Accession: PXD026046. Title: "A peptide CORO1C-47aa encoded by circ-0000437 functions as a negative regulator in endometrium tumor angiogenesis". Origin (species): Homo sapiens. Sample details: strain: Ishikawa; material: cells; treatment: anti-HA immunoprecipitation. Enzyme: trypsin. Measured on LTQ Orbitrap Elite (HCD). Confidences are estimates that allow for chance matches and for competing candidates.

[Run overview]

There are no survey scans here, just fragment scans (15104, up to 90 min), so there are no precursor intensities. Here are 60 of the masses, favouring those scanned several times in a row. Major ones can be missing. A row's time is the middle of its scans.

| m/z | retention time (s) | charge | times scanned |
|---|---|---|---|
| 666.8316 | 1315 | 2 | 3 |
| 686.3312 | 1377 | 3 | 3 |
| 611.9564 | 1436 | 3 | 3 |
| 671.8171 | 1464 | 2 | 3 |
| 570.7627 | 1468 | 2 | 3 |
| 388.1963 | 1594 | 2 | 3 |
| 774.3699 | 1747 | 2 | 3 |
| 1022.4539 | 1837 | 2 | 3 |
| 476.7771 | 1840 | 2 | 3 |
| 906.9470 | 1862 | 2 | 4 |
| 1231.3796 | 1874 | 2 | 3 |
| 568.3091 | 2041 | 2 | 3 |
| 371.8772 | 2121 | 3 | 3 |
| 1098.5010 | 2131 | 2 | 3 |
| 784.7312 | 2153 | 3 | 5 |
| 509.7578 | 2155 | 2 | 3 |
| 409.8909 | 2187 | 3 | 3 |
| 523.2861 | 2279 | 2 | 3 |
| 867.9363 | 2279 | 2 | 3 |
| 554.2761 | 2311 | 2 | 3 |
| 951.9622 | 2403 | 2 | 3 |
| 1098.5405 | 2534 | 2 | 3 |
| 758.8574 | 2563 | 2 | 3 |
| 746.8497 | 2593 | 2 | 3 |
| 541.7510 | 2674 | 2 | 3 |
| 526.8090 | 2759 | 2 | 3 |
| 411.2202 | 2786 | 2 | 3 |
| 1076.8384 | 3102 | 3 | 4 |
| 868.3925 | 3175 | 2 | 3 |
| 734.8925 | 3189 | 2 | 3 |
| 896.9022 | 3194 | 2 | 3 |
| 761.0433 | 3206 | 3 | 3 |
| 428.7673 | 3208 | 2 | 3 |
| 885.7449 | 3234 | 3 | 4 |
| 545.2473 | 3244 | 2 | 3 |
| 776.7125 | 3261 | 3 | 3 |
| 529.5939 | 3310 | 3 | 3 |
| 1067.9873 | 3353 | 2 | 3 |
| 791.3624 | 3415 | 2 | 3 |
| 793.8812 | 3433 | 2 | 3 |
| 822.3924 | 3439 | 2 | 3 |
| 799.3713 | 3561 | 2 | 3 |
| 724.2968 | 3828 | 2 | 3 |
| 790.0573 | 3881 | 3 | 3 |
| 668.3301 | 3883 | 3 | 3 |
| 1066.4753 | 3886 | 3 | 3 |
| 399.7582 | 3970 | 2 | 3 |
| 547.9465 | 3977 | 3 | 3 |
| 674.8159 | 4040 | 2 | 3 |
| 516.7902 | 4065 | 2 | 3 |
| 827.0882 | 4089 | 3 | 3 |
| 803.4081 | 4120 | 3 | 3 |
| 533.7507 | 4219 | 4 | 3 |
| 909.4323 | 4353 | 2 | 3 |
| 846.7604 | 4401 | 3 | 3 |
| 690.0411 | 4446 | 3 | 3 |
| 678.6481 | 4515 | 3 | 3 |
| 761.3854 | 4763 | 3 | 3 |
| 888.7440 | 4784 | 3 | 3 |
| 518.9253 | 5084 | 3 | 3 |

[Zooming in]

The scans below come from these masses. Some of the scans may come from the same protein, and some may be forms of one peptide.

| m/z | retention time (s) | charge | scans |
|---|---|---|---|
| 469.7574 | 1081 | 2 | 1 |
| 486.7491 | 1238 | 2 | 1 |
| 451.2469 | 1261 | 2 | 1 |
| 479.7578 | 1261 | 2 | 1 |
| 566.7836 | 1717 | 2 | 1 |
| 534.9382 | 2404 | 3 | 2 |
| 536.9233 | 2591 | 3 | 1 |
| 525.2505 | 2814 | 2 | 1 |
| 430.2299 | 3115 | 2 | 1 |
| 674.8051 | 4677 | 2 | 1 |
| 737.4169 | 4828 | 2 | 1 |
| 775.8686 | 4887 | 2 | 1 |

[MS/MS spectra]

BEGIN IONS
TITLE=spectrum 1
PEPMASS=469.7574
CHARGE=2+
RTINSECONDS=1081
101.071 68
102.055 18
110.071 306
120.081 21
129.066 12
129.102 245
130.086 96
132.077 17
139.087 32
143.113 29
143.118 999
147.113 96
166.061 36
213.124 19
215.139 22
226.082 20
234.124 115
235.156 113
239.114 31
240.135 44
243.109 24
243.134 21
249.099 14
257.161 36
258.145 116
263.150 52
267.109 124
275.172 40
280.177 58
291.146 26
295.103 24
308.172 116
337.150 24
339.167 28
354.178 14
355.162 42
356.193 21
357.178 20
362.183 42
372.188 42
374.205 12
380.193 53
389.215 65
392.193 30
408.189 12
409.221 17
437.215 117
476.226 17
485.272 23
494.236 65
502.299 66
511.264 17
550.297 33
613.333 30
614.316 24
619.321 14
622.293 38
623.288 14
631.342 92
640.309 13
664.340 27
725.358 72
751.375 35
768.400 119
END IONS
Leading candidate: (cam)-LHELNQK, probability 0.85
Protein: Spectrin alpha chain, non-erythrocytic 1 (SPTAN1, Q13813)
Peak labels: 101.071: immonium Q, 102.055: immonium E, 110.071: immonium H, 129.102: y1-H2O, 130.086: y1-NH3, 143.118: a1, 147.113: y1, 215.139: internal-EL-CO, 239.114: internal-HE-CO, 243.109: internal-NQ, 243.134: internal-EL, 249.099: internal-HE-H2O, 257.161: y2-H2O, 258.145: y2-NH3, 267.109: internal-HE, 275.172: y2, 280.177: a2, 308.172: b2, 339.167: internal-ELN-H2O, 356.193: internal-LNQ, 357.178: internal-ELN, 362.183: internal-HEL-H2O, 372.188: y3-NH3, 380.193: internal-HEL, 389.215: y3, 409.221: a3, 437.215: b3, 485.272: y4-NH3, 494.236: internal-HELN, 502.299: y4, 550.297: b4, 613.333: y5-H2O, 614.316: y5-NH3, 631.342: y5, 664.340: b5, 751.375: y6-NH3, 768.400: y6

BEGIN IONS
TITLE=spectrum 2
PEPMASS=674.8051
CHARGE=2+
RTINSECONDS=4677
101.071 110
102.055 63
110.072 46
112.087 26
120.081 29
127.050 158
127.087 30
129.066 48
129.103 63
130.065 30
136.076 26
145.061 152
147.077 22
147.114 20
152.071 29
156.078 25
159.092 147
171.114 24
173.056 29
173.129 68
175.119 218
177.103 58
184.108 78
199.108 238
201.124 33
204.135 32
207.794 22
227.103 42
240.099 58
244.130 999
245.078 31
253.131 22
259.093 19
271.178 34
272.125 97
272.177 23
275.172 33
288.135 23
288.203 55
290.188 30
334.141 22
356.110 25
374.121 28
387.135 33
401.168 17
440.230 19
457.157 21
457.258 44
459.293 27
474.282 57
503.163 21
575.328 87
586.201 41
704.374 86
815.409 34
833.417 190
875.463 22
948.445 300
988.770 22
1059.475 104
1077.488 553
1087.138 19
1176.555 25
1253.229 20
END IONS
Leading candidate: (cam)-DVEDEETWIR, probability 0.75; D(cam)VEDEETWIR, probability 0.10
Same sequence; the site is what is uncertain.
Protein: Spectrin alpha chain, non-erythrocytic 1 (SPTAN1, Q13813)
Peak labels (first sequence): 102.055: immonium E, 112.087: immonium R-NH3, 145.061: a1, 159.092: immonium W, 173.056: b1, 175.119: y1, 244.130: a2, 245.078: internal-ED, 259.093: internal-EE, 271.178: y2-NH3, 272.125: b2, 288.135: internal-TW, 288.203: y2, 356.110: internal-EDE-H2O, 374.121: internal-EDE, 401.168: b3, 457.258: y3-NH3, 474.282: y3, 503.163: internal-EDEE, 575.328: y4, 704.374: y5, 815.409: y6-H2O, 833.417: y6, 948.445: y7, 1059.475: y8-H2O, 1077.488: y8, 1176.555: y9

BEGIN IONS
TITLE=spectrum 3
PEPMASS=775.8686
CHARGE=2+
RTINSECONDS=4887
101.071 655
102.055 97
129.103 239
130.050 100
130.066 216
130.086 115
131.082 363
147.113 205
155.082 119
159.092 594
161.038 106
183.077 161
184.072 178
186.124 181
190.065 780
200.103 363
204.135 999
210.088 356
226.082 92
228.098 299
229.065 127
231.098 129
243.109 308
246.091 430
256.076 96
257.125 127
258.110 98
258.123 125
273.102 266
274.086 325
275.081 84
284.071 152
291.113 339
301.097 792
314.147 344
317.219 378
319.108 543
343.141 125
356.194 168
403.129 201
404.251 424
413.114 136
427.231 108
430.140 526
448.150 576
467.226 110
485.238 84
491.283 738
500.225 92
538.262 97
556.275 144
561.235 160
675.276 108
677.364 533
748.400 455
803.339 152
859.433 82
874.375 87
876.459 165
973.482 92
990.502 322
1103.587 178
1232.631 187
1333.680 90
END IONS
Leading candidate: (cam)-C(cam)TELNQAWSSLGK, probability 0.75
Protein: Spectrin alpha chain, non-erythrocytic 1 (SPTAN1, Q13813), if the peptide is right
Peak labels: 101.071: immonium Q, 102.055: immonium E, 129.103: y1-H2O, 130.086: y1-NH3, 147.113: y1, 159.092: immonium W, 186.124: y2-H2O, 190.065: a1, 200.103: internal-QA, 204.135: y2, 231.098: internal-TE, 243.109: internal-NQ, 258.123: internal-AW, 291.113: a2, 301.097: b2-H2O, 314.147: internal-NQA, 317.219: y3, 319.108: b2, 356.194: internal-LNQ, 404.251: y4, 427.231: internal-LNQA, 430.140: b3-H2O, 448.150: b3, 485.238: internal-ELNQ, 491.283: y5, 500.225: internal-NQAW, 561.235: b4, 675.276: b5, 677.364: y6, 748.400: y7, 803.339: b6, 859.433: y8-NH3, 874.375: b7, 876.459: y8, 973.482: y9-NH3, 990.502: y9, 1103.587: y10, 1232.631: y11, 1333.680: y12

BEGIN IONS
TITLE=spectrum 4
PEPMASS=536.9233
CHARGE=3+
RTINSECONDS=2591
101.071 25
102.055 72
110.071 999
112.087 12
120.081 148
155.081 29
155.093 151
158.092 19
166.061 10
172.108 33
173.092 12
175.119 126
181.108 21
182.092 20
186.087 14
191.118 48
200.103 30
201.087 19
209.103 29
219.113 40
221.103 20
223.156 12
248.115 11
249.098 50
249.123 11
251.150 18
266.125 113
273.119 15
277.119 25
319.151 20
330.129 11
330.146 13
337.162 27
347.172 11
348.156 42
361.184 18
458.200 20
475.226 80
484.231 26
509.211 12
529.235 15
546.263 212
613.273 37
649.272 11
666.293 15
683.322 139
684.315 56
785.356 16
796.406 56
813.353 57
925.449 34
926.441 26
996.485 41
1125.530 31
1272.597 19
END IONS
Leading candidate: HQAFEAELHANADR, probability 0.99
Protein: Spectrin alpha chain, non-erythrocytic 1 (SPTAN1, Q13813)
Peak labels: 101.071: immonium Q, 102.055: immonium E, 110.071: immonium H, 112.087: immonium R-NH3, 120.081: immonium F, 158.092: y1-NH3, 172.108: internal-QA-CO, 173.092: internal-EA-CO, 175.119: y1, 181.108: internal-HA-CO, 186.087: internal-AN, 191.118: internal-AF-CO, 200.103: internal-QA, 201.087: internal-EA, 209.103: internal-HA, 219.113: internal-AF, 223.156: internal-LH-CO, 248.115: b2-H2O, 249.098: b2-NH3, 249.123: internal-FE-CO, 251.150: internal-LH, 266.125: b2, 273.119: y2-NH3, 277.119: internal-FE, 319.151: b3-H2O, 330.129: internal-EAE, 330.146: internal-AFE-H2O, 337.162: b3, 347.172: internal-QAF, 348.156: internal-AFE, 361.184: y3, 458.200: y4-NH3, 475.226: y4, 484.231: b4, 529.235: y5-NH3, 546.263: y5, 613.273: b5, 666.293: b6-H2O, 683.322: y6, 684.315: b6, 785.356: a7, 796.406: y7, 813.353: b7, 925.449: y8, 926.441: b8, 996.485: y9, 1125.530: y10, 1272.597: y11

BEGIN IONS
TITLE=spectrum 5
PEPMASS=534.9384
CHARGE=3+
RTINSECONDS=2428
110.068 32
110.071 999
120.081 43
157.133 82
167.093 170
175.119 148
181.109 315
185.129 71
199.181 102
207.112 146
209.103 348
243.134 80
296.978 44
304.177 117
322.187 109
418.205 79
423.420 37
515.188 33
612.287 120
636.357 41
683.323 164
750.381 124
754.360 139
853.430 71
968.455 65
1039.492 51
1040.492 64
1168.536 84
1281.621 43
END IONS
Leading candidate: HALLEADVAAH(cam)QDR, probability 0.75
Protein: Spectrin alpha chain, non-erythrocytic 1 (SPTAN1, Q13813), if the peptide is right
Peak labels: 110.071: immonium H, 157.133: internal-AL-CO, 175.119: y1, 181.109: a2, 185.129: internal-AL, 209.103: b2, 243.134: internal-LE, 304.177: b3-H2O, 322.187: b3, 418.205: y3, 612.287: y4, 683.323: y5, 750.381: b7, 754.360: y6, 853.430: y7, 968.455: y8, 1039.492: y9, 1040.492: y9 M+1, 1168.536: y10, 1281.621: y11

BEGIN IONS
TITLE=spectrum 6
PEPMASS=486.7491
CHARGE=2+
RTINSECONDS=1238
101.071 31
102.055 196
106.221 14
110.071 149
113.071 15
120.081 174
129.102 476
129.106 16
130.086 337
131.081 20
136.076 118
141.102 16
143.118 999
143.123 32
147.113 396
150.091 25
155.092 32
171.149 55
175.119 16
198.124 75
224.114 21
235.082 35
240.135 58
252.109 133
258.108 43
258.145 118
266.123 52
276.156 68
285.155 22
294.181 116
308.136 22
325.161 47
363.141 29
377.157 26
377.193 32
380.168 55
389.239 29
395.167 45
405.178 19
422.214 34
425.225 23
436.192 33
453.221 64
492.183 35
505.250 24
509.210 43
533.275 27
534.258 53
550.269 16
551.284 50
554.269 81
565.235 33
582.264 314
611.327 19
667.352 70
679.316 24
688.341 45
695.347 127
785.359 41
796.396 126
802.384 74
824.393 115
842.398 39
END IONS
Leading candidate: (cam)-LNHQEFK, probability 0.85
Protein: Spectrin alpha chain, non-erythrocytic 1 (SPTAN1, Q13813)
Peak labels: 101.071: immonium Q, 102.055: immonium E, 110.071: immonium H, 120.081: immonium F, 129.102: y1-H2O, 130.086: y1-NH3, 143.118: a1, 147.113: y1, 224.114: internal-NH-CO, 252.109: internal-NH, 258.108: internal-QE, 266.123: internal-HQ, 285.155: b2, 294.181: y2, 377.157: internal-HQE-H2O, 380.168: internal-NHQ, 395.167: internal-HQE, 405.178: b6-NH3^2, 422.214: b3, 509.210: internal-NHQE, 533.275: y4-H2O, 534.258: y4-NH3, 550.269: b4, 551.284: y4, 679.316: b5, 688.341: y5, 785.359: y6-NH3, 802.384: y6

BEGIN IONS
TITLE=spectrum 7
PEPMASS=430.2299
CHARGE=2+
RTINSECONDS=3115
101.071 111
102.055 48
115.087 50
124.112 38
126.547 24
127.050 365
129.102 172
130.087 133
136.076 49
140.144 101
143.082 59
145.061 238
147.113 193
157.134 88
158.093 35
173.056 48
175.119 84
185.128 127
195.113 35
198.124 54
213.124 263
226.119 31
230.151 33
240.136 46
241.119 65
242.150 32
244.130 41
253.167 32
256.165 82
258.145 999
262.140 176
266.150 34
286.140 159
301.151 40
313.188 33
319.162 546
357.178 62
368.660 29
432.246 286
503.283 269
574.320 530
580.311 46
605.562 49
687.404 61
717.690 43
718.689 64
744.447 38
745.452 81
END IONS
Leading candidate: (cam)-DLAALGDK, probability 0.85; D(cam)LAALGDK, probability 0.05
Same sequence; the site is what is uncertain.
Protein: Spectrin alpha chain, non-erythrocytic 1 (SPTAN1, Q13813)
Peak labels (first sequence): 115.087: internal-AA-CO, 129.102: y1-H2O, 130.087: y1-NH3, 143.082: internal-AA, 145.061: a1, 147.113: y1, 157.134: internal-LA-CO, 173.056: b1, 185.128: internal-LA, 242.150: internal-ALG, 244.130: y2-H2O, 256.165: internal-LAA, 258.145: a2, 262.140: y2, 286.140: b2, 301.151: y3-H2O, 313.188: internal-AALG, 319.162: y3, 357.178: b3, 432.246: y4, 503.283: y5, 574.320: y6, 580.311: b6-H2O, 687.404: y7

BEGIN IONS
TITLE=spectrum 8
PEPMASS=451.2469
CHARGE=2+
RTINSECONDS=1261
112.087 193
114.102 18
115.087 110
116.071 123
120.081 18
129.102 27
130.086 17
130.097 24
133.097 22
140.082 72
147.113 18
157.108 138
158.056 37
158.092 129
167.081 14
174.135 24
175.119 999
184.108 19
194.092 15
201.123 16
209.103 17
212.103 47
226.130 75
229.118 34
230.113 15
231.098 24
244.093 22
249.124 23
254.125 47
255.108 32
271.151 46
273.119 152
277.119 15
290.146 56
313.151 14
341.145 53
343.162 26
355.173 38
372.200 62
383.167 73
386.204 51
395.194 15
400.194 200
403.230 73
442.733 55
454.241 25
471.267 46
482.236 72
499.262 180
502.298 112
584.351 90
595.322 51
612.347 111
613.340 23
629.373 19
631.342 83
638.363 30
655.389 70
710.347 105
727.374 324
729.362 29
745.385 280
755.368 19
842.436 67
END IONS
Leading candidate: RNEVLDR, probability 0.99
Protein: Spectrin alpha chain, non-erythrocytic 1 (SPTAN1, Q13813)
Peak labels: 112.087: immonium R-NH3, 157.108: y1-H2O, 158.092: y1-NH3, 175.119: y1, 201.123: internal-EV-CO, 229.118: internal-EV, 244.093: internal-NE, 254.125: b2-NH3, 271.151: b2, 273.119: y2-NH3, 290.146: y2, 343.162: internal-NEV, 372.200: a3, 383.167: b3-NH3, 386.204: y3-NH3, 400.194: b3, 403.230: y3, 442.733: prec-NH3^2, 471.267: a4, 482.236: b4-NH3, 499.262: b4, 502.298: y4, 584.351: a5, 595.322: b5-NH3, 612.347: b5, 631.342: y5, 710.347: b6-NH3, 727.374: b6, 745.385: y6

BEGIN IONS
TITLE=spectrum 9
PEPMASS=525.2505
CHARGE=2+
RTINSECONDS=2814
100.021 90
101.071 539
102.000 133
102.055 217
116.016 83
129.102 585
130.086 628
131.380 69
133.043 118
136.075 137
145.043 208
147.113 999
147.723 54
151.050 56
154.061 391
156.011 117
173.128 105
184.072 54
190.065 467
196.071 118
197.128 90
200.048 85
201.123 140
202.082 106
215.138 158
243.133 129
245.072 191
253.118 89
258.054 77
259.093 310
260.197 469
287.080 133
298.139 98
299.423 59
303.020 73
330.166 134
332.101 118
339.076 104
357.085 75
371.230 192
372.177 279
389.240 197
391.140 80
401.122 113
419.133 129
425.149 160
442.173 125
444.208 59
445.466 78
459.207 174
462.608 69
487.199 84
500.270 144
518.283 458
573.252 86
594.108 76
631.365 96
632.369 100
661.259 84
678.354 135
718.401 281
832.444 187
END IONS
Leading candidate: (cam)-C(cam)NSLEEIK, probability 0.90
Protein: Spectrin alpha chain, non-erythrocytic 1 (SPTAN1, Q13813)
Peak labels: 102.055: immonium E, 129.102: y1-H2O, 130.086: y1-NH3, 133.043: immonium C(cam), 147.113: y1, 173.128: internal-SL-CO, 184.072: internal-NS-H2O, 190.065: a1, 201.123: internal-SL, 202.082: internal-NS, 215.138: internal-LE-CO, 243.133: internal-LE, 259.093: internal-EE, 260.197: y2, 330.166: internal-SLE, 332.101: b2, 371.230: y3-H2O, 372.177: internal-LEE, 389.240: y3, 391.140: a3, 401.122: b3-H2O, 419.133: b3, 444.208: internal-NSLE, 459.207: internal-SLEE, 500.270: y4-H2O, 518.283: y4, 631.365: y5, 661.259: b5, 718.401: y6, 832.444: y7

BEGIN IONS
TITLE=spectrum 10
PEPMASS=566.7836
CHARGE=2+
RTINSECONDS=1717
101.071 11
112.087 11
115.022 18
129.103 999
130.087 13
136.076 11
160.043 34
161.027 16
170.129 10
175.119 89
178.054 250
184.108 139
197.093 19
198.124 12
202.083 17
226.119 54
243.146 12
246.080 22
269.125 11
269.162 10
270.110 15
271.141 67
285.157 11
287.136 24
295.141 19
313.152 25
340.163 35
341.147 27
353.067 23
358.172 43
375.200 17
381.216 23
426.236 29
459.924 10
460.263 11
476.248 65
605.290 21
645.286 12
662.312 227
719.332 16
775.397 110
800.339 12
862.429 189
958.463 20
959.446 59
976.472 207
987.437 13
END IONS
Leading candidate: (cam)-VNSLGETAER, probability 0.85
Protein: Spectrin alpha chain, non-erythrocytic 1 (SPTAN1, Q13813)
Peak labels: 112.087: immonium R-NH3, 129.103: a1, 175.119: y1, 202.083: internal-NS, 243.146: a2, 271.141: b2, 287.136: y2-NH3, 340.163: b3-H2O, 341.147: b3-NH3, 358.172: b3, 375.200: y3, 476.248: y4, 605.290: y5, 645.286: y6-NH3, 662.312: y6, 775.397: y7, 862.429: y8, 959.446: y9-NH3, 976.472: y9

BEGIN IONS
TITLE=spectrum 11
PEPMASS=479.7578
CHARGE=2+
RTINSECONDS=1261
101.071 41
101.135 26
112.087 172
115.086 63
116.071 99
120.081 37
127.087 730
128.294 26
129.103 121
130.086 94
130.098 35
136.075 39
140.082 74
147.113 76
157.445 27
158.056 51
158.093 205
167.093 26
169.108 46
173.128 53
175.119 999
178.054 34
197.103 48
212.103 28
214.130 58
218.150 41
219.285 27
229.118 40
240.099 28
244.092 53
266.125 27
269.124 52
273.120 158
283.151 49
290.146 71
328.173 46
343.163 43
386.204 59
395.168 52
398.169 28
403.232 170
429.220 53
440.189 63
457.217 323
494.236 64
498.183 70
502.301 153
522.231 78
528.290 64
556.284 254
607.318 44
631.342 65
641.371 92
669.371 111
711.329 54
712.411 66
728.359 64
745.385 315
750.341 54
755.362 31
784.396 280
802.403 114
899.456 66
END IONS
Against scan 8, this peptide measures about 57.02 Da heavier. Recurring here: that scan's y1, y2, y3, y4, y5 and y6. Shifted by that mass: that scan's b2 to 328.173, b3 to 457.217, b4 to 556.284, b5 to 669.371, b6 to 784.396.
Leading candidate: (cam)-RNEVLDR, probability 0.90
Protein: Spectrin alpha chain, non-erythrocytic 1 (SPTAN1, Q13813)
Peak labels: 112.087: immonium R-NH3, 158.093: y1-NH3, 175.119: y1, 214.130: b1, 229.118: internal-EV, 244.092: internal-NE, 273.120: y2-NH3, 290.146: y2, 328.173: b2, 343.163: internal-NEV, 386.204: y3-NH3, 403.232: y3, 429.220: a3, 440.189: b3-NH3, 457.217: b3, 502.301: y4, 528.290: a4, 556.284: b4, 631.342: y5, 641.371: a5, 669.371: b5, 728.359: y6-NH3, 745.385: y6, 784.396: b6

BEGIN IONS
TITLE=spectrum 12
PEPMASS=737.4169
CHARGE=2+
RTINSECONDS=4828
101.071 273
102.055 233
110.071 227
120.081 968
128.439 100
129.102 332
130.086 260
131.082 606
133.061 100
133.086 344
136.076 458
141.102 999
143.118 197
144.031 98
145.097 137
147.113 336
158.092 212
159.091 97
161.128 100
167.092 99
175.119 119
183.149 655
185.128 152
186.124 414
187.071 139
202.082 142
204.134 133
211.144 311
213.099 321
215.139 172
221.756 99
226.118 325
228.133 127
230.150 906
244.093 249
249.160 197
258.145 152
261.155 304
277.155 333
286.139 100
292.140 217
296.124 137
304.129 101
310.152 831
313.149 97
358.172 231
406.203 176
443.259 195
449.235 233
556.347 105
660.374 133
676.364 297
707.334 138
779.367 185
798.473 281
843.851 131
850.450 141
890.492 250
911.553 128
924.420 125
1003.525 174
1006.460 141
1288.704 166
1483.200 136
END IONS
Leading candidate: (cam)-KGDILTLLNSTNK, probability 0.50; K(cam)GDILTLLNSTNK, probability 0.20
Same sequence; the site is what is uncertain.
Protein: Spectrin alpha chain, non-erythrocytic 1 (SPTAN1, Q13813), if the peptide is right
Peak labels (first sequence): 129.102: y1-H2O, 130.086: y1-NH3, 147.113: y1, 186.124: b1, 226.118: b2-NH3, 261.155: y2, 358.172: b3, 449.235: y4, 676.364: y6, 798.473: b7, 890.492: y8, 911.553: b8, 1288.704: y12

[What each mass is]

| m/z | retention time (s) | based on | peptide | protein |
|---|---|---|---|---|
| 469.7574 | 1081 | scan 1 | (cam)-LHELNQK | SPTAN1 |
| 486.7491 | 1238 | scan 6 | (cam)-LNHQEFK | SPTAN1 |
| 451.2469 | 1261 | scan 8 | RNEVLDR | SPTAN1 |
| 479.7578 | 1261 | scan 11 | (cam)-RNEVLDR | SPTAN1 |
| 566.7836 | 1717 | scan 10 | (cam)-VNSLGETAER | SPTAN1 |
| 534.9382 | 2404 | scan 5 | HALLEADVAAH(cam)QDR (uncertain) | SPTAN1, if the peptide is right |
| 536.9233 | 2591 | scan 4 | HQAFEAELHANADR | SPTAN1 |
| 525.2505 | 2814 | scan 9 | (cam)-C(cam)NSLEEIK | SPTAN1 |
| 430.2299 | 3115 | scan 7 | (cam)-DLAALGDK (site uncertain) | SPTAN1 |
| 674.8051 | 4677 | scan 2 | (cam)-DVEDEETWIR (site uncertain) | SPTAN1 |
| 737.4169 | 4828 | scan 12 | (cam)-KGDILTLLNSTNK (uncertain) | SPTAN1, if the peptide is right |
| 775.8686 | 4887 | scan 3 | (cam)-C(cam)TELNQAWSSLGK (uncertain) | SPTAN1, if the peptide is right |

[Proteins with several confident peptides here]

- Scans 1, 2, 4, 6, 7, 8, 9, 10 and 11: 8 peptides of Spectrin alpha chain, non-erythrocytic 1 (SPTAN1, Q13813). These scans cover residues 792-801, 865-871, 1281-1298, 1526-1532, 1592-1605, 2120-2127 and 2343-2349 of its 2472 residues. Scans 3, 5 and 12 may belong here too.